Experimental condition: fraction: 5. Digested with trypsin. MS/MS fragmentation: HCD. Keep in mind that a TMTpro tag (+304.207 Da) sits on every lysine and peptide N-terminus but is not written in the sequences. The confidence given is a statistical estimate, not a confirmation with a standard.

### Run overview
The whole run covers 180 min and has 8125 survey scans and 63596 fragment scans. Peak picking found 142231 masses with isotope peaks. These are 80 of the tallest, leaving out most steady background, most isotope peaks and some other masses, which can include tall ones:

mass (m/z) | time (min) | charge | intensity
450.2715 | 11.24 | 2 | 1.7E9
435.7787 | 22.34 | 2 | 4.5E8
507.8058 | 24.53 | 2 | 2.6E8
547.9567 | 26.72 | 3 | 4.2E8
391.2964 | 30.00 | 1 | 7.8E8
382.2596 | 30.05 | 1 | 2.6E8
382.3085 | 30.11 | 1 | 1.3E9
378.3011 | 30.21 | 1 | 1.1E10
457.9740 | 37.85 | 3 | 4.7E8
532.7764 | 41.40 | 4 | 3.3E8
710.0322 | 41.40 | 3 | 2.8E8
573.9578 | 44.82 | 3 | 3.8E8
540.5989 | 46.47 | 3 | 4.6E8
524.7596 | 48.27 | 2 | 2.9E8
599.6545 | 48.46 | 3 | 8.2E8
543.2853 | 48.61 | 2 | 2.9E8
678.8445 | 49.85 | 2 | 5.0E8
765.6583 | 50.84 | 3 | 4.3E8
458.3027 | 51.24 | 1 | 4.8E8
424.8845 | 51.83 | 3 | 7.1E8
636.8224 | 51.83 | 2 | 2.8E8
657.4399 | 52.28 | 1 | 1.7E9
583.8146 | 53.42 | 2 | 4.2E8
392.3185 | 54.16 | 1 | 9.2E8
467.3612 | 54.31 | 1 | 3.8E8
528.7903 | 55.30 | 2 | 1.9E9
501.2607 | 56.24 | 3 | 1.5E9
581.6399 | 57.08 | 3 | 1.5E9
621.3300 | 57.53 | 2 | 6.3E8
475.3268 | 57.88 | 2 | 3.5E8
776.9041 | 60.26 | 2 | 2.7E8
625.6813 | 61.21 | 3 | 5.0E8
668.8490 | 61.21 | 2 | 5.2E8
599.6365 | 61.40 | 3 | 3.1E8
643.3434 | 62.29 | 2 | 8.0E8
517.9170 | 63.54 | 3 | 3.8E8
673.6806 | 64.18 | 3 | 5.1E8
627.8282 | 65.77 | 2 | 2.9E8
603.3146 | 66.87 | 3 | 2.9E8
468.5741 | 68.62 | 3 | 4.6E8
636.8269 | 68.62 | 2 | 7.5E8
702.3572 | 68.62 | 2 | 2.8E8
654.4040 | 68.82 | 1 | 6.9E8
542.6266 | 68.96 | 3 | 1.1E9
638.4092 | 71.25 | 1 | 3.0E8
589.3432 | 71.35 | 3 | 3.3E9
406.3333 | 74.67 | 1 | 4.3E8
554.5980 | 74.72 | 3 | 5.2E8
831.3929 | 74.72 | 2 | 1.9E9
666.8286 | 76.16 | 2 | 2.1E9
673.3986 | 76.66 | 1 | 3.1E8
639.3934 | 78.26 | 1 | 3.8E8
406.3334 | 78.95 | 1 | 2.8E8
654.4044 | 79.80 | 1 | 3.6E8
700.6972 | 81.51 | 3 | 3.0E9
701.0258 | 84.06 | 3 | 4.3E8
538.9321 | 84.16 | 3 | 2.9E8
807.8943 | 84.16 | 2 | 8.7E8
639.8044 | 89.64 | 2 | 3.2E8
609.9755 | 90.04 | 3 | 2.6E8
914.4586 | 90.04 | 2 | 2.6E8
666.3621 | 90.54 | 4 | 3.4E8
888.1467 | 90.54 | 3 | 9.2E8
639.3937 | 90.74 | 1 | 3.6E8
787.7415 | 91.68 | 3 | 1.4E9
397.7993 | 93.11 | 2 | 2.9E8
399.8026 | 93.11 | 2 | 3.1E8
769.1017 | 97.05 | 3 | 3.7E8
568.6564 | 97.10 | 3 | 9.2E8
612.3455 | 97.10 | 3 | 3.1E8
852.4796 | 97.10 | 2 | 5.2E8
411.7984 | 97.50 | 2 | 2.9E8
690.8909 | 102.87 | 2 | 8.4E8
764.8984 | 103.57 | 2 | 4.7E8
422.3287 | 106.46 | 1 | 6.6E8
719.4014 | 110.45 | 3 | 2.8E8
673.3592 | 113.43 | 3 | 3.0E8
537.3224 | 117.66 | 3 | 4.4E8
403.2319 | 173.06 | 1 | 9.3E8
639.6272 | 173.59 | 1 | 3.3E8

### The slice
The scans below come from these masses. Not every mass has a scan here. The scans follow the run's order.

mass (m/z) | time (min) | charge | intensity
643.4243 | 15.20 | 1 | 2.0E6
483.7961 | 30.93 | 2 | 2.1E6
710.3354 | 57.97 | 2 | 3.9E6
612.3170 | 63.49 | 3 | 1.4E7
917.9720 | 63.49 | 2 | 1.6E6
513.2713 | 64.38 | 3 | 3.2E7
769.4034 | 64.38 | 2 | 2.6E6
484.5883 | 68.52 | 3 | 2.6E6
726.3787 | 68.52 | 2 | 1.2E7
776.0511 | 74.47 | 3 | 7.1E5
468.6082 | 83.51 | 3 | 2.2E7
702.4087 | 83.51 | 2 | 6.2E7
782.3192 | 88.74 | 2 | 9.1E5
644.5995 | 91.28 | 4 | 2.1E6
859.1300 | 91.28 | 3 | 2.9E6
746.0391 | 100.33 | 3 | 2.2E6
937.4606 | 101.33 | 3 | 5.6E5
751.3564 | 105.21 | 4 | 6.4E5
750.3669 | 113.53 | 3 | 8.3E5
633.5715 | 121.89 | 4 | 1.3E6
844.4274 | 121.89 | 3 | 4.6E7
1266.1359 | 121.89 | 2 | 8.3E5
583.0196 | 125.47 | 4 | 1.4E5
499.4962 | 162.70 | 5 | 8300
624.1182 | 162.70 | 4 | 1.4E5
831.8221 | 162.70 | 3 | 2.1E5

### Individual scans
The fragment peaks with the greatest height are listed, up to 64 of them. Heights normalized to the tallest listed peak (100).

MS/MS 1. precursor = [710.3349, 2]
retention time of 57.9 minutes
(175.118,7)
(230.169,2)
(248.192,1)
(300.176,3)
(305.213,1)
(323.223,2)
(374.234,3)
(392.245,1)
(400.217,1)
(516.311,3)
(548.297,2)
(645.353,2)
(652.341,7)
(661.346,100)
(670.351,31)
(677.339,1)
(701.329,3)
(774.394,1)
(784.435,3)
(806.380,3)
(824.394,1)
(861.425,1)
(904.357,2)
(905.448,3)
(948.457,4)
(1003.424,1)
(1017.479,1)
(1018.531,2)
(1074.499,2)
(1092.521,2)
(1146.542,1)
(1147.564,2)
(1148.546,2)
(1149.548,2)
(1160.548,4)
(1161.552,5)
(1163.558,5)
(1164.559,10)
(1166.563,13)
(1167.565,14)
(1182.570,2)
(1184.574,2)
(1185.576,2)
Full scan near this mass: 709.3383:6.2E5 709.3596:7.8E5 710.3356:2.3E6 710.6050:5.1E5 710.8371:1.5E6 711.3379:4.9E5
Fragment ions:
- y1+ +R, 175.118
- y4+ +VLE, 516.311
- y5+ +E, 645.353
- y6+ +E, 774.394
- y7+ +S, 861.425
- y8+ +S, 948.457
- b5+, 904.357
- b6+ +V, 1003.424
- y3-NH3+, 400.217
- b3-H3PO4+, 548.297
- b4-H3PO4+, 677.339
- b5-H3PO4+, 806.380
- b6-H3PO4+, 905.448
- b7-H3PO4+, 1018.531
- b8-H3PO4+, 1147.564
- precursor-H3PO4++, 661.346
- precursor-H2O++, 701.329
- cleaved tag, 305.213
Sequence: S[Phospho]SSEEVLER, 0.80; SS[Phospho]SEEVLER, 0.15
Same sequence; the site is what is uncertain.

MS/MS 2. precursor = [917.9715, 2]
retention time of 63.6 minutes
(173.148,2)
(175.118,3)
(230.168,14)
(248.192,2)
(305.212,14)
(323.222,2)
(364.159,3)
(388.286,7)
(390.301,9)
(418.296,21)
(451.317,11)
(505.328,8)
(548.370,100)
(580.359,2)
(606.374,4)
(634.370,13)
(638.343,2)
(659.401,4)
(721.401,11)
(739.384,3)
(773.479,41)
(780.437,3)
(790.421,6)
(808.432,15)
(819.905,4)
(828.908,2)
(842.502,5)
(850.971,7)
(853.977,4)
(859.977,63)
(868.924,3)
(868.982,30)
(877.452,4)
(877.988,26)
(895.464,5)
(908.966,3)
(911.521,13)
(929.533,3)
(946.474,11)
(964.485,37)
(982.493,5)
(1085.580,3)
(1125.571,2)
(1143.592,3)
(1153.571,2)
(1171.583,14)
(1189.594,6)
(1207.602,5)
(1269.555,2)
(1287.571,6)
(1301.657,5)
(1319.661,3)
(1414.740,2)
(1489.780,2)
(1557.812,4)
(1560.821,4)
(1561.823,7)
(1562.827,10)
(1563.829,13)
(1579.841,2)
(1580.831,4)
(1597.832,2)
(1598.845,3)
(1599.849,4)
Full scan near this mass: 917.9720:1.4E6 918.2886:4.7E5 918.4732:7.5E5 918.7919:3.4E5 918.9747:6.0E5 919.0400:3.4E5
Fragment ions:
- y1+ +K, 451.317
- y2+ +P, 548.370
- y4+ +PQ, 773.479
- b1+ +L, 418.296
- b2+ +S, 505.328
- b3+ +E, 634.370
- b4+ +S, 721.401
- b5+ +S, 808.432
- b6+ +S, 895.464
- b9+ +S[Phospho]PQ, 1287.571
- y3-NH3+, 659.401
- y5-H3PO4+, 842.502
- y6-H3PO4+, 929.533
- y10-H3PO4+, 1319.661
- b5-H2O+, 790.421
- b6-H2O+, 877.452
- b7-H3PO4+, 964.485
- b9-H3PO4+, 1189.594
- b9-H2O+, 1269.555
- a1+, 390.301
- a3+, 606.374
- a5+, 780.437
- precursor-H3PO4++, 868.982
- precursor-H2O++, 908.966
- cleaved tag, 305.212
Sequence: LSESSSS[Phospho]PQPK, 0.99

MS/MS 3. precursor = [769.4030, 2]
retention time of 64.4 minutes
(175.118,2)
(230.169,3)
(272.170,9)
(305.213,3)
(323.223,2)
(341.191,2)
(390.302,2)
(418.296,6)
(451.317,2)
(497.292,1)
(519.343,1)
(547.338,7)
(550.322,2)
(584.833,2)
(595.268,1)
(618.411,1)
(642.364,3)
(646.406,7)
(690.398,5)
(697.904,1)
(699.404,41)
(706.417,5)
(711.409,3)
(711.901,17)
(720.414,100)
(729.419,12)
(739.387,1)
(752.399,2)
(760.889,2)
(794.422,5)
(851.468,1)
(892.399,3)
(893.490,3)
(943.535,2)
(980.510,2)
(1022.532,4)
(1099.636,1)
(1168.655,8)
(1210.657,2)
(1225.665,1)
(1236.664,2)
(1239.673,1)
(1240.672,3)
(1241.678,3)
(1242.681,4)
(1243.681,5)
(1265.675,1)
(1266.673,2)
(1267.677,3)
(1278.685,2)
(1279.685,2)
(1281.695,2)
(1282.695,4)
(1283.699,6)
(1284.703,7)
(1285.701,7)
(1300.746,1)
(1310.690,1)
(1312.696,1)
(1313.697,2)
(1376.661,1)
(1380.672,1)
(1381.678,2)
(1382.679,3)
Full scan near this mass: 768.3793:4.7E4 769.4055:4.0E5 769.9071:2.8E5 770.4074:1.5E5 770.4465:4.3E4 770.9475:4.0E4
Fragment ions:
- y1+ +R, 175.118
- y2+ +P, 272.170
- y4+ +RS[Phospho], 595.268
- y7+ +PAE, 892.399
- b1+ +L, 418.296
- b2+ +E, 547.338
- b3+ +V, 646.406
- b6+ +PAE, 943.535
- b7+ +R, 1099.636
- b7++, 550.322
- y3-H3PO4+, 341.191
- y4-H3PO4+, 497.292
- y7-H3PO4+, 794.422
- y8-H3PO4+, 893.490
- y9-H3PO4+, 1022.532
- b8-H3PO4+, 1168.655
- b8-H3PO4++, 584.833
- a1+, 390.302
- a2+, 519.343
- a3+, 618.411
- precursor-H3PO4++, 720.414
- precursor-NH3++, 760.889
- cleaved tag, 305.213
Sequence: LEVPAERS[Phospho]PR, 0.99

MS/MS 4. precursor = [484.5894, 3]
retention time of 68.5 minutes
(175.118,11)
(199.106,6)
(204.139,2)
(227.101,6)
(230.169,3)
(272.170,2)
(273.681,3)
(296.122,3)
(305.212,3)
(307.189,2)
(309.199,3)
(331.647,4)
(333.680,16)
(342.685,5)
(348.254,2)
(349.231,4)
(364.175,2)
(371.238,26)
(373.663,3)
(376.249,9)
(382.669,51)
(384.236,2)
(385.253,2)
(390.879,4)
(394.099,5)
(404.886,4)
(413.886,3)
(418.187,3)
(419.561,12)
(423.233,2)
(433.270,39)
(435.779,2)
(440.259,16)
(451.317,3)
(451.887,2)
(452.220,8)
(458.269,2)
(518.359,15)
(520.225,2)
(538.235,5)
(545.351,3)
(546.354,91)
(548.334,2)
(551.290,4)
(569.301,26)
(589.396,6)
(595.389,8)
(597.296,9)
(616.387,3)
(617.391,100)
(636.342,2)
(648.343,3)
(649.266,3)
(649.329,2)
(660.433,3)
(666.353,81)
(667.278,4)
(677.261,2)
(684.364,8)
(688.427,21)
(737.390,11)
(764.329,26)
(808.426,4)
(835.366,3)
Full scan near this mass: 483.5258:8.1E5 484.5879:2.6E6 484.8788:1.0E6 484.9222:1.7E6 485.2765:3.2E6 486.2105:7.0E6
Fragment ions:
- y1+ +R, 175.118
- y3+ +PV, 371.238
- y4+ +S[Phospho], 538.235
- y5+ +E, 667.278
- y6+ +P, 764.329
- y6++, 382.669
- y7+ +A, 835.366
- y7++, 418.187
- b1+ +A, 376.249
- b2+ +G, 433.270
- b3+ +L, 546.354
- b4+ +A, 617.391
- b5+ +A, 688.427
- y4-H3PO4+, 440.259
- y4-H2O+, 520.225
- y5-H3PO4+, 569.301
- y5-H2O+, 649.266
- y6-H3PO4+, 666.353
- y6-H3PO4++, 333.680
- y6-H2O++, 373.663
- y7-H3PO4+, 737.390
- y8-H3PO4+, 808.426
- a1+, 348.254
- a3+, 518.359
- a4+, 589.396
- a5+, 660.433
- internal PE-CO, 199.106
- internal PE, 227.101
- internal PES[Phospho], 394.099
- cleaved tag, 305.212
Sequence: AGLAAPES[Phospho]PVR, 0.98

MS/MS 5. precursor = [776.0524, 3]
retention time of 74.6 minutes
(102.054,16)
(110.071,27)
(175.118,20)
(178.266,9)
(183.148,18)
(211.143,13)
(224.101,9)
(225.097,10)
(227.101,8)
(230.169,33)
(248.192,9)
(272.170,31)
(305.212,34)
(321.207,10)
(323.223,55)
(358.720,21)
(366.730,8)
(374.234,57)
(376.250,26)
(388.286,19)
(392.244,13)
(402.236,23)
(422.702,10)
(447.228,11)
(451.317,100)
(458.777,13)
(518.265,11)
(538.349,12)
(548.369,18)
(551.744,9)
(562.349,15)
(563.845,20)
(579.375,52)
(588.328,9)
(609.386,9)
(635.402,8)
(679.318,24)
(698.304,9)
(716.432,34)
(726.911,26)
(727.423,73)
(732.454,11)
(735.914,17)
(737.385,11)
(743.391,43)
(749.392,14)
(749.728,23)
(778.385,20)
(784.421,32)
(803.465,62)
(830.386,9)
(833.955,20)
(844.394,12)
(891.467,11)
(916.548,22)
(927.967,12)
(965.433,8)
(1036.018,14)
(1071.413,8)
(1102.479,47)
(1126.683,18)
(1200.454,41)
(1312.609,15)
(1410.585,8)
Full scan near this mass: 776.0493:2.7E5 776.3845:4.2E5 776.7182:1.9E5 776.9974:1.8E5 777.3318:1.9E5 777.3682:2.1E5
Fragment ions: none
Sequence: unidentified

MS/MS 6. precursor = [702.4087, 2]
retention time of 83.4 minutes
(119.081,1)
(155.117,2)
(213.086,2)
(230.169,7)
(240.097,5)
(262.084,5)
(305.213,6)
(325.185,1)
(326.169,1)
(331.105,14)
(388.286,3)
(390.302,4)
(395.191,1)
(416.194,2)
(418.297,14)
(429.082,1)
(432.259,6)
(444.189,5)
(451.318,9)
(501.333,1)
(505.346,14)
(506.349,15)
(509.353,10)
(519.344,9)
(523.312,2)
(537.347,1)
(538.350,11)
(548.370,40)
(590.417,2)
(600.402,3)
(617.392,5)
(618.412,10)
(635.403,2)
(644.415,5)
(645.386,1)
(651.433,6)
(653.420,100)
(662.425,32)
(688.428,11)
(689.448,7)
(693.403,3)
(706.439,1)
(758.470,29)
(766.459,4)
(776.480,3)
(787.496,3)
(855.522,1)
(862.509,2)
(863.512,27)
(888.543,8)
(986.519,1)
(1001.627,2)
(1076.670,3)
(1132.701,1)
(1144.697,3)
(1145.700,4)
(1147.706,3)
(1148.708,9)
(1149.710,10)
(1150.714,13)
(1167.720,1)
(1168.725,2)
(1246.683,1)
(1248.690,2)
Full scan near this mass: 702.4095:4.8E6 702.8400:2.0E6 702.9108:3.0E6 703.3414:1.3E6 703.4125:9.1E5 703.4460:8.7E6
Fragment ions:
- y1+ +K, 451.318
- y2+ +P, 548.370
- y6+, 986.519
- b1+ +L, 418.297
- b2+ +T, 519.344
- b3+ +V, 618.412
- b4+ +A, 689.448
- y3-H3PO4+, 617.392
- y4-H3PO4+, 688.428
- y5-H3PO4+, 787.496
- y6-H3PO4+, 888.543
- b2-H2O+, 501.333
- b3-H2O+, 600.402
- b5-H3PO4+, 758.470
- b6-H3PO4+, 855.522
- a1+, 390.302
- a3+, 590.417
- precursor-H3PO4++, 653.420
- precursor-H2O++, 693.403
- cleaved tag, 305.213
Sequence: LTVAS[Phospho]PK, 0.99

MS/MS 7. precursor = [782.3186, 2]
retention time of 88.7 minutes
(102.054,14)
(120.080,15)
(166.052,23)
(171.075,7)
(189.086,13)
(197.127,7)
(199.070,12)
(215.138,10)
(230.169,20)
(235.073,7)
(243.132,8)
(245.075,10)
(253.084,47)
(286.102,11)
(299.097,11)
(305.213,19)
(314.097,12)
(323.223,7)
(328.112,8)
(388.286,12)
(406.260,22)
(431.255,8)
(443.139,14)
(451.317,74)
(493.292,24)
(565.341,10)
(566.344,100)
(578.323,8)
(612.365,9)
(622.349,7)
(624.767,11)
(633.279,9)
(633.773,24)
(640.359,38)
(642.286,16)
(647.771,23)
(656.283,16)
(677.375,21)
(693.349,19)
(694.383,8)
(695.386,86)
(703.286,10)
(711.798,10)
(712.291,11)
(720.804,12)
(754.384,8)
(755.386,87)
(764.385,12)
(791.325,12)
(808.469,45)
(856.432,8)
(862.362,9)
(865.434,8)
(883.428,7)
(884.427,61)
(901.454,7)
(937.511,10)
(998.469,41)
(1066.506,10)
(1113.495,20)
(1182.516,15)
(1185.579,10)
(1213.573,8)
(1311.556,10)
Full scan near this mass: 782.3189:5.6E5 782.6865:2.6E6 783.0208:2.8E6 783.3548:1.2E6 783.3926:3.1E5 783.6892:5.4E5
Fragment ions:
- y1+ +M[Oxidation], 166.052
- y2+ +S, 253.084
- b4+, 791.325
- b5+ +A, 862.362
- b10+, 1311.556
- y1-CH4SO+, 102.054
- y2-CH4SO+, 189.086
- y2-H2O+, 235.073
- b2-H3PO4+, 431.255
- b3-H3PO4+, 578.323
- b4-H3PO4+, 693.349
- b5-H3PO4+, 764.385
- b6-H3PO4+, 865.434
- b9-H3PO4+, 1066.506
- b10-H3PO4+, 1213.573
- F immonium, 120.080
- cleaved tag, 305.213
Sequence: GS[Phospho]FDATGSGFSM[Oxidation], 0.99

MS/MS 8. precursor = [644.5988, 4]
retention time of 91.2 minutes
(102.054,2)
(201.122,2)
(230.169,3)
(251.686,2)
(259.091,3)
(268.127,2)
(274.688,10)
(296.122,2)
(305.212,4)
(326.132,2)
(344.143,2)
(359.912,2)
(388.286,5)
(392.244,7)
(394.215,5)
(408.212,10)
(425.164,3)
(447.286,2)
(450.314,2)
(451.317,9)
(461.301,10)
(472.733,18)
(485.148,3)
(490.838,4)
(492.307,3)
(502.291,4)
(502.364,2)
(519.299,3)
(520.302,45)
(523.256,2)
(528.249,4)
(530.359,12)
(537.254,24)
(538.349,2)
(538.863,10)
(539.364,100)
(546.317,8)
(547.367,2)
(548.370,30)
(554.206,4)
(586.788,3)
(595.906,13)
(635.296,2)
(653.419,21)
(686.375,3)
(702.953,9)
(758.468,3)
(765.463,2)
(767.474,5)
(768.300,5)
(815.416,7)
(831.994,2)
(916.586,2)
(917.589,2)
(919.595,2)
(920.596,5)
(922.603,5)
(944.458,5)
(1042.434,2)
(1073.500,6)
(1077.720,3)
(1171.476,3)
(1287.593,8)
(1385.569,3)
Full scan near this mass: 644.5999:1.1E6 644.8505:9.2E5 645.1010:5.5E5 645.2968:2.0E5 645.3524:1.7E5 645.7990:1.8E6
Fragment ions:
- y1+ +K, 451.317
- y2+ +P, 548.370
- y2++, 274.688
- y3++ +K, 490.838
- y4+ +P, 1077.720
- y4++, 539.364
- y4+++, 359.912
- y5++ +I, 595.906
- y6++ +D, 653.419
- y7++ +V, 702.953
- y8++ +E, 767.474
- y9++ +E, 831.994
- b1+ +S, 392.244
- b2+ +Q, 520.302
- b6+, 1042.434
- b7+ +E, 1171.476
- b9+ +VD, 1385.569
- y2-H2O+, 530.359
- y8-H2O++, 758.468
- b2-H2O+, 502.291
- b4-H3PO4+, 686.375
- b5-H3PO4+, 815.416
- b6-H3PO4+, 944.458
- b7-H3PO4+, 1073.500
- b9-H3PO4+, 1287.593
- a2+, 492.307
- internal EE, 259.091
- internal EVD-H2O, 326.132
- internal EVD, 344.143
- E immonium, 102.054
- cleaved tag, 305.212
Sequence: SQPS[Phospho]EEEVDIPKPK, 0.99

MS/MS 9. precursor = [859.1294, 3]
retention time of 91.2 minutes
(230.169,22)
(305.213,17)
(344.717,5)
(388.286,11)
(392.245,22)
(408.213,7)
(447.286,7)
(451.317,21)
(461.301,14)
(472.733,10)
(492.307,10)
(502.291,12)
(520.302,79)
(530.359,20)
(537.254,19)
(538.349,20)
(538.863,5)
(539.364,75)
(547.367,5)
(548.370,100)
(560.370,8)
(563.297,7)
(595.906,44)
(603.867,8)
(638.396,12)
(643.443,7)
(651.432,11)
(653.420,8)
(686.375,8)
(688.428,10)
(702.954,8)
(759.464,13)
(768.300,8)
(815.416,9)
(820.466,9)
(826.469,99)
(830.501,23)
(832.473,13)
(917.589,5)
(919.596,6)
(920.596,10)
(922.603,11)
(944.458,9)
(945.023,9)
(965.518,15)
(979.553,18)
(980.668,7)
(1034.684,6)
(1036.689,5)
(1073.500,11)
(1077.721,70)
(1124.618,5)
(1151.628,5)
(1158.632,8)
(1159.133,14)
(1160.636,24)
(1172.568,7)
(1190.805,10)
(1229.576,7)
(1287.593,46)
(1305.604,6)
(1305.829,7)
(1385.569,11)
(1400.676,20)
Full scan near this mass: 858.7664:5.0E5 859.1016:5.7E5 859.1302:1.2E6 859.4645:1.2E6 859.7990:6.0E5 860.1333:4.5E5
Same neutral mass as scan 8, in a different charge state and at about the same time. The peaks in common include scan 8's b9+, y1+, y2+, y4+, y4++, y5++, y6++ and y7++.
Fragment ions:
- y1+ +K, 451.317
- y2+ +P, 548.370
- y3+ +K, 980.668
- y4+ +P, 1077.721
- y4++, 539.364
- y5+ +I, 1190.805
- y5++, 595.906
- y6+ +D, 1305.829
- y6++, 653.420
- y7++ +V, 702.954
- b1+ +S, 392.245
- b2+ +Q, 520.302
- b9+, 1385.569
- y2-H2O+, 530.359
- y12-H3PO4++, 979.553
- b2-H2O+, 502.291
- b4-H3PO4+, 686.375
- b5-H3PO4+, 815.416
- b6-H3PO4+, 944.458
- b7-H3PO4+, 1073.500
- b8-H3PO4+, 1172.568
- b9-H3PO4+, 1287.593
- b10-H3PO4+, 1400.676
- b12-H3PO4++, 965.518
- a2+, 492.307
- precursor-H3PO4+++, 826.469
- internal IPK, 643.443
- cleaved tag, 305.213
Sequence: SQPS[Phospho]EEEVDIPKPK, 0.99

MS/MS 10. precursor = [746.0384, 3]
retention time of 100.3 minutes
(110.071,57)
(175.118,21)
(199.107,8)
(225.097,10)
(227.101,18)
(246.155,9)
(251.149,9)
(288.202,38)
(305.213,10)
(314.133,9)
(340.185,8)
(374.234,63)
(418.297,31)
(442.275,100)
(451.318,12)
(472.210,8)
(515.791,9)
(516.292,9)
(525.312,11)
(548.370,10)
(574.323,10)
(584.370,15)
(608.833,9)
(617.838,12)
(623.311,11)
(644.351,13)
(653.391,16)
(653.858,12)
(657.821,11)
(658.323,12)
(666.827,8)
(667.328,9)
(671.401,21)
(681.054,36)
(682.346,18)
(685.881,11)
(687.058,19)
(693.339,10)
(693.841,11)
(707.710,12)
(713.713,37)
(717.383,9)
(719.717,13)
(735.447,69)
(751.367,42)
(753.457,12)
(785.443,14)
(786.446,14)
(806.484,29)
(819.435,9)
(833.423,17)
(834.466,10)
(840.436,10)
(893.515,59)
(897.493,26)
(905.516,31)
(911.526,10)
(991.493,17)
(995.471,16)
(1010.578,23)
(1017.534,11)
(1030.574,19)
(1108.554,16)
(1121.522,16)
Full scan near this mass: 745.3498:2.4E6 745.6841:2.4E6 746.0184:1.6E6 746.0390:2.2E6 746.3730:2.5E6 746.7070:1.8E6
Fragment ions:
- y1+ +R, 175.118
- y2+ +A, 246.155
- y4+ +PV, 442.275
- y7+ +PLT[Phospho], 833.423
- y9+ +SA, 991.493
- b1+ +S[Phospho], 472.210
- b3+ +PI, 682.346
- b6+ +SPE, 995.471
- b7+ +L, 1108.554
- b8++ +H, 623.311
- b9++ +S, 666.827
- y5-H3PO4+, 525.312
- y7-H3PO4+, 735.447
- y8-H3PO4+, 806.484
- y9-H3PO4+, 893.515
- y10-H3PO4+, 1030.574
- y10-H3PO4++, 515.791
- y15-H3PO4++, 785.443
- b3-H3PO4+, 584.370
- b4-H3PO4+, 671.401
- b4-H2O+, 751.367
- b6-H3PO4+, 897.493
- b7-H3PO4+, 1010.578
- b8-H3PO4++, 574.323
- b9-H3PO4++, 617.838
- b9-H2O++, 657.821
- b10-H2O++, 693.339
- internal PE-CO, 199.107
- internal HS, 225.097
- internal PE, 227.101
- internal LH, 251.149
- internal SPE, 314.133
- internal PEL, 340.185
- H immonium, 110.071
- cleaved tag, 305.213
- y10-H3PO4++ isotope, 516.292
- b9-H2O++ isotope, 658.323
- b9++ isotope, 667.328
- b10-H2O++ isotope, 693.841
Sequence: S[Phospho]PISPELHSAPLT[Phospho]PVAR, 0.99

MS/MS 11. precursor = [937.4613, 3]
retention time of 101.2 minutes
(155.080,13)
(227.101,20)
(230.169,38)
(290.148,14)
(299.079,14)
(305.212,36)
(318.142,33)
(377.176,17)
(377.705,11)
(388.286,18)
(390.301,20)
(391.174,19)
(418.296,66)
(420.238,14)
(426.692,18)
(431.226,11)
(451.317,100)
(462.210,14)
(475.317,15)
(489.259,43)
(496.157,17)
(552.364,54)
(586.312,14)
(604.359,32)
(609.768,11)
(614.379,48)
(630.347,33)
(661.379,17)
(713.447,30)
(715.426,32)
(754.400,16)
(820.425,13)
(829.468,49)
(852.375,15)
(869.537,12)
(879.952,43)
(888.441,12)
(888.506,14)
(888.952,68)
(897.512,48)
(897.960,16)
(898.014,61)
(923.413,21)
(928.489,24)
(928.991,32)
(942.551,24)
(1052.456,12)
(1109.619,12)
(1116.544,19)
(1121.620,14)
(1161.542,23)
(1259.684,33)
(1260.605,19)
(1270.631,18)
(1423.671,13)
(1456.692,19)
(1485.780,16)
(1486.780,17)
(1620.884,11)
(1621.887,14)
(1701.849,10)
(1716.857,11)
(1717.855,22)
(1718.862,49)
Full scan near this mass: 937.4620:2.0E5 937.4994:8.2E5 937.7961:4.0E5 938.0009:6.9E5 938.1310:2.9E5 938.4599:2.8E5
Fragment ions:
- y1+ +K, 451.317
- y2+ +T, 552.364
- y3+ +Y, 715.426
- y4+ +N, 829.468
- y5+ +I, 942.551
- y8+ +PGY, 1259.684
- y8++, 630.347
- y10+ +PE, 1485.780
- y13++ +TTA, 879.952
- b1+ +D, 420.238
- b5+, 852.375
- b6+ +A, 923.413
- b7+ +E, 1052.456
- y12-H2O++, 820.425
- b2-H3PO4+, 489.259
- b3-H3PO4+, 586.312
- b5-H3PO4+, 754.400
- internal PGY, 318.142
- internal PGYI, 431.226
- cleaved tag, 305.212
- y10+ isotope, 1486.780
Sequence: DS[Phospho]PPAAETTAPEPGYINYTK, 0.99

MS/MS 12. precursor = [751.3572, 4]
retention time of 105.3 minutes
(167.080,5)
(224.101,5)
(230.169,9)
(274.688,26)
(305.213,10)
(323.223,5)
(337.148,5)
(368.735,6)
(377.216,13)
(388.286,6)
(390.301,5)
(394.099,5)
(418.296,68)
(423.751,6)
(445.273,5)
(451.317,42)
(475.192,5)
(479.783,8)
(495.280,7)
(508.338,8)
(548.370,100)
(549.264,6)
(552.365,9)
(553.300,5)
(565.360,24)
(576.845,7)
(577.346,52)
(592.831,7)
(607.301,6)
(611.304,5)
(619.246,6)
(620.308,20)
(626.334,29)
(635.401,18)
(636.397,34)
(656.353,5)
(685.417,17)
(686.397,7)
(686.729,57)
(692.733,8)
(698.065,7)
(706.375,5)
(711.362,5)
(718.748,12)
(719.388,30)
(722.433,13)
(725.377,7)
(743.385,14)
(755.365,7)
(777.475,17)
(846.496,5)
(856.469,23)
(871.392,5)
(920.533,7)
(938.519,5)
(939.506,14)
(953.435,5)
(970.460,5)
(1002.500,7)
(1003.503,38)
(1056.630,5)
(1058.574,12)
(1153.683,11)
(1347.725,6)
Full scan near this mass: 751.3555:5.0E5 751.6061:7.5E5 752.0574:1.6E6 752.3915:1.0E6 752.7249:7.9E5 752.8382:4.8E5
Fragment ions:
- y1+ +K, 451.317
- y2+ +P, 548.370
- y2++, 274.688
- y3+ +S, 635.401
- y4+ +S, 722.433
- y6+ +PT, 920.533
- b1+ +L, 418.296
- y7-H3PO4++, 495.280
- b4-H3PO4+, 685.417
- a1+, 390.301
- cleaved tag, 305.213
Sequence: LPTS[Phospho]PSGSEDLSSVSSS[Phospho]PTSSPK, 0.25; LPTSPS[Phospho]GSEDLSSVSSS[Phospho]PTSSPK, 0.05; LPTS[Phospho]PS[Phospho]GSEDLSSVSSSPTSSPK, 0.05; LPTSPSGSEDLSSVSS[Phospho]S[Phospho]PTSSPK, 0.05
Same sequence; the site is what is uncertain.

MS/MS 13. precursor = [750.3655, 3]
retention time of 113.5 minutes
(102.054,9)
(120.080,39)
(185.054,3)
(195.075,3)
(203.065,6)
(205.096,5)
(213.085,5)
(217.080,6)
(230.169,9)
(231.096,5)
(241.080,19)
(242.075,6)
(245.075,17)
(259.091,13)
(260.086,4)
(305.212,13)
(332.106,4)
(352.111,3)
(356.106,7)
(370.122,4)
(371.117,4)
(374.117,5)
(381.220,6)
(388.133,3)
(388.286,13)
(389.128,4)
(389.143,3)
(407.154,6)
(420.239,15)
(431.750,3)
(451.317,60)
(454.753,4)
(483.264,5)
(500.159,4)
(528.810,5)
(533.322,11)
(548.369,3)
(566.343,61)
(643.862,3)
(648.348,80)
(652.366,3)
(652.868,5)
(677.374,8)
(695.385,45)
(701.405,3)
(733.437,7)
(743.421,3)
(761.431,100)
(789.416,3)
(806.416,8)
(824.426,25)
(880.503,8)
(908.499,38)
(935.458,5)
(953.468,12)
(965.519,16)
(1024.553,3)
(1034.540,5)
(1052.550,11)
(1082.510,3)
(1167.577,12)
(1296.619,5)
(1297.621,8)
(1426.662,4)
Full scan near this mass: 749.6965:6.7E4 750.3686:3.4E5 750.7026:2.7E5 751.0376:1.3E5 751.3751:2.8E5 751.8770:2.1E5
Fragment ions:
- y1+ +K, 451.317
- y2+ +D, 566.343
- y3+ +E, 695.385
- y4+ +E, 824.426
- y5+ +E, 953.468
- y6+ +E, 1082.510
- b1+ +D, 420.239
- b2+ +I, 533.322
- b3+ +D, 648.348
- b4+ +L, 761.431
- b5+ +F, 908.499
- b6+ +G, 965.519
- b7+ +S, 1052.550
- b8+ +D, 1167.577
- b9+ +E, 1296.619
- y3-H2O+, 677.374
- y4-H2O+, 806.416
- y5-H2O+, 935.458
- b4-H2O+, 743.421
- b7-H2O+, 1034.540
- a4+, 733.437
- a5+, 880.503
- a7+, 1024.553
- internal SD-H2O, 185.054
- internal SD, 203.065
- internal FG, 205.096
- internal DE-CO, 217.080
- internal EE-CO, 231.096
- internal EE-H2O, 241.080
- internal GSD-H2O, 242.075
- internal DE, 245.075
- internal EE, 259.091
- internal GSD, 260.086
- internal SDE, 332.106
- internal DEE-H2O, 356.106
- internal EEE-H2O, 370.122
- internal DEE, 374.117
- internal EEE, 388.133
- internal GSDE, 389.128
- internal FGSD, 407.154
- E immonium, 102.054
- F immonium, 120.080
- cleaved tag, 305.212
- b9+ isotope, 1297.621
Sequence: DIDLFGSDEEEEDK, 0.99

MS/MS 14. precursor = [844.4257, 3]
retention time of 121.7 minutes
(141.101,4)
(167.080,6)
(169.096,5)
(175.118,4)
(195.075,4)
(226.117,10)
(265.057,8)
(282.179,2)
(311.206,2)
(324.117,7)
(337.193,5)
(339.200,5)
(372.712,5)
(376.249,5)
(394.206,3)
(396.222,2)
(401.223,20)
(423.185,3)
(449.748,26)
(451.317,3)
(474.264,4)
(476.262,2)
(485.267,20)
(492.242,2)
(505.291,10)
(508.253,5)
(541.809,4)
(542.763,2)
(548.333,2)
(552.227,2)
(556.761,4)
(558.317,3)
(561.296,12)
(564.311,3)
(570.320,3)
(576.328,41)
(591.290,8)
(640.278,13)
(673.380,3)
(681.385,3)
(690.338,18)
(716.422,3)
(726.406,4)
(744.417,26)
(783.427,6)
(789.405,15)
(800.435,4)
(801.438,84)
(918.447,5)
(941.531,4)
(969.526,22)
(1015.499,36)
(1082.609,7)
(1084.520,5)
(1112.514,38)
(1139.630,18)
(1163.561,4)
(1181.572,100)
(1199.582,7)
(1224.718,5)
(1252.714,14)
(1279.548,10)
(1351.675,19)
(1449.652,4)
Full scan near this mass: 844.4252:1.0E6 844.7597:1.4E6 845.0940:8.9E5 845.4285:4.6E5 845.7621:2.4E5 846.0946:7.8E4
Fragment ions:
- y1+ +R, 175.118
- y4+ +GLE, 474.264
- y5+ +S, 561.296
- y6+ +E, 690.338
- y7+ +V, 789.405
- y8+ +E, 918.447
- y9+ +P, 1015.499
- y9++, 508.253
- y11+ +PS[Phospho], 1279.548
- y11++, 640.278
- y13+ +GL, 1449.652
- b1+ +A, 376.249
- b2+ +E, 505.291
- b3+ +A, 576.328
- b4+ +P, 673.380
- b5+ +A, 744.417
- b6+ +G, 801.438
- b8+ +PA, 969.526
- b9+ +L, 1082.609
- b10+ +G, 1139.630
- b11+ +L, 1252.714
- y10-H3PO4+, 1084.520
- y10-H3PO4++, 542.763
- y11-H3PO4+, 1181.572
- y11-H3PO4++, 591.290
- y13-H3PO4+, 1351.675
- b3-H2O+, 558.317
- b5-H2O+, 726.406
- b6-H2O+, 783.427
- a3+, 548.333
- a5+, 716.422
- a8+, 941.531
- a11+, 1224.718
- internal AP-CO, 141.101
- internal AP, 169.096
- internal PAG, 226.117
- internal PS[Phospho], 265.057
- internal PAL, 282.179
- internal GPAL, 339.200
- internal PAGPA, 394.206
Sequence: AEAPAGPALGLPS[Phospho]PEVESGLER, 0.99

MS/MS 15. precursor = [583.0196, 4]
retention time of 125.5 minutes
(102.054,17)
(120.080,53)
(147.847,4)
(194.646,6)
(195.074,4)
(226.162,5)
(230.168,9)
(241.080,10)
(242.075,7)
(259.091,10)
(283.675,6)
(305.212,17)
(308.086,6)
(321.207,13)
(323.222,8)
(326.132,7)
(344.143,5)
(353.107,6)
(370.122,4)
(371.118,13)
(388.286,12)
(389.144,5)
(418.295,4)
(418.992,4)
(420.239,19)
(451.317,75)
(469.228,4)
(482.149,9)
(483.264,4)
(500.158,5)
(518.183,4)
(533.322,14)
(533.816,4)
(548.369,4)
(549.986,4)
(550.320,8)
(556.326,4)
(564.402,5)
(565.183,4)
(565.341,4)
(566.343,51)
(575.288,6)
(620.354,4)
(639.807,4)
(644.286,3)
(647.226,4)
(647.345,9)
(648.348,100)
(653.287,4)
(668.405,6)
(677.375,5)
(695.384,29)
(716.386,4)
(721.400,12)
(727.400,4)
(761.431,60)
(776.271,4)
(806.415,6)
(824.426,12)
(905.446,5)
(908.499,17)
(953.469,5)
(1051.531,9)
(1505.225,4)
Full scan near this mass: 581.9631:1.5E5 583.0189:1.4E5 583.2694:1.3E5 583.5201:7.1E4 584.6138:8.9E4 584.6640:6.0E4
Compared with scan 13, this peptide measures about 79.97 Da heavier. The peaks in common include scan 13's b3+, b4+, b5+, y1+, y2+, y3+, y4+ and y5+.
Fragment ions:
- y1+ +K, 451.317
- y1++, 226.162
- y2+ +D, 566.343
- y2++, 283.675
- y3+ +E, 695.384
- y4+ +E, 824.426
- y5+ +E, 953.469
- b1+ +D, 420.239
- b2+ +I, 533.322
- b3+ +D, 648.348
- b4+ +L, 761.431
- b5+ +F, 908.499
- y3-H2O+, 677.375
- y4-H2O+, 806.415
- a3+, 620.354
- internal EE-H2O, 241.080
- internal EE, 259.091
- E immonium, 102.054
- F immonium, 120.080
- cleaved tag, 305.212
Sequence: DIDLFGS[Phospho]DEEEEDK, 0.99

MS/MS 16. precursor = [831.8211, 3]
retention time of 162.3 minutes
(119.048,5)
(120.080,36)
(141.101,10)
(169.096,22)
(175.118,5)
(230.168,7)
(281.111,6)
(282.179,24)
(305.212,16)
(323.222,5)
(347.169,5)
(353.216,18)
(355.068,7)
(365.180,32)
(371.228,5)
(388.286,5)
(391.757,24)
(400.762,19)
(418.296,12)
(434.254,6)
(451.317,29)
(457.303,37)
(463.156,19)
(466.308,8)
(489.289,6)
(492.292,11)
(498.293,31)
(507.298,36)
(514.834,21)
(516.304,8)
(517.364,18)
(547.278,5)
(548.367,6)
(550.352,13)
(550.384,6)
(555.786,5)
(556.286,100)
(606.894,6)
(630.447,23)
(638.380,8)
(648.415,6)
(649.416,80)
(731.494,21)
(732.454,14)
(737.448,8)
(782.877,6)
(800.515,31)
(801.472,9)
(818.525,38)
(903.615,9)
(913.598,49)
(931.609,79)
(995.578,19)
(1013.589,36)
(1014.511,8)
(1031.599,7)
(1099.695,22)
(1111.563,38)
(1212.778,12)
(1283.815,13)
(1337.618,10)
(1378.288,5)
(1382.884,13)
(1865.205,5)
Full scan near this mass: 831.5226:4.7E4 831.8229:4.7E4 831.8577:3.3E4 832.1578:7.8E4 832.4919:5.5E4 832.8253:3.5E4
Fragment ions:
- y1+ +K, 451.317
- y3+ +PT, 649.416
- y6+ +PST[Phospho], 1014.511
- y7+ +P, 1111.563
- y7++, 556.286
- b1+ +I, 418.296
- b2+ +V, 517.364
- b3+ +L, 630.447
- b4+ +T, 731.494
- b5+ +S, 818.525
- b6+ +L, 931.609
- b8+ +PA, 1099.695
- b9+ +L, 1212.778
- b10+ +A, 1283.815
- b11+ +V, 1382.884
- y4-H3PO4+, 732.454
- y7-H3PO4+, 1013.589
- y7-H3PO4++, 507.298
- y7-H2O++, 547.278
- b5-H2O+, 800.515
- b6-H2O+, 913.598
- a6+, 903.615
- internal PA-CO, 141.101
- internal PA, 169.096
- internal LPA, 282.179
- internal PALA, 353.216
- internal PPST[Phospho], 463.156
- cleaved tag, 305.212
Sequence: IVLTSLPALAVPPST[Phospho]PTK, 0.95

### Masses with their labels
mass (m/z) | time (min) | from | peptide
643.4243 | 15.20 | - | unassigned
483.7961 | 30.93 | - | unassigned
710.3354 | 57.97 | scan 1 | S[Phospho]SSEEVLER (site uncertain)
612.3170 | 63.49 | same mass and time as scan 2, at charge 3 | LSESSSS[Phospho]PQPK
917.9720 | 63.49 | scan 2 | LSESSSS[Phospho]PQPK
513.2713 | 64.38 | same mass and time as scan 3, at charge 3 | LEVPAERS[Phospho]PR
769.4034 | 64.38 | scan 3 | LEVPAERS[Phospho]PR
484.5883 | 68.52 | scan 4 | AGLAAPES[Phospho]PVR
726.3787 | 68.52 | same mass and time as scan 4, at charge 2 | AGLAAPES[Phospho]PVR
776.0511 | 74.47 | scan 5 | unassigned
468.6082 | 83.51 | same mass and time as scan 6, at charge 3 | LTVAS[Phospho]PK
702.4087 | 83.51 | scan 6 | LTVAS[Phospho]PK
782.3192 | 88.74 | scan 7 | GS[Phospho]FDATGSGFSM[Oxidation]
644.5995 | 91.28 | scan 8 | SQPS[Phospho]EEEVDIPKPK
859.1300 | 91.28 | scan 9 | SQPS[Phospho]EEEVDIPKPK
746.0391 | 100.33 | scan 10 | S[Phospho]PISPELHSAPLT[Phospho]PVAR
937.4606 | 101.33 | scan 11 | DS[Phospho]PPAAETTAPEPGYINYTK
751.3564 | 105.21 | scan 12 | LPTS[Phospho]PSGSEDLSSVSSS[Phospho]PTSSPK (only a guess)
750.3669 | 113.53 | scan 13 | DIDLFGSDEEEEDK
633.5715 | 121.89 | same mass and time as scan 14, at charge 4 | AEAPAGPALGLPS[Phospho]PEVESGLER
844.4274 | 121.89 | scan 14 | AEAPAGPALGLPS[Phospho]PEVESGLER
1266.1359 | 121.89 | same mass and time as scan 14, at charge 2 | AEAPAGPALGLPS[Phospho]PEVESGLER
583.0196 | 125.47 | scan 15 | DIDLFGS[Phospho]DEEEEDK
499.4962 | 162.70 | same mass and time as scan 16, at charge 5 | IVLTSLPALAVPPST[Phospho]PTK
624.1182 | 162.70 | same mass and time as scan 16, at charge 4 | IVLTSLPALAVPPST[Phospho]PTK
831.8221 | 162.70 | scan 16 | IVLTSLPALAVPPST[Phospho]PTK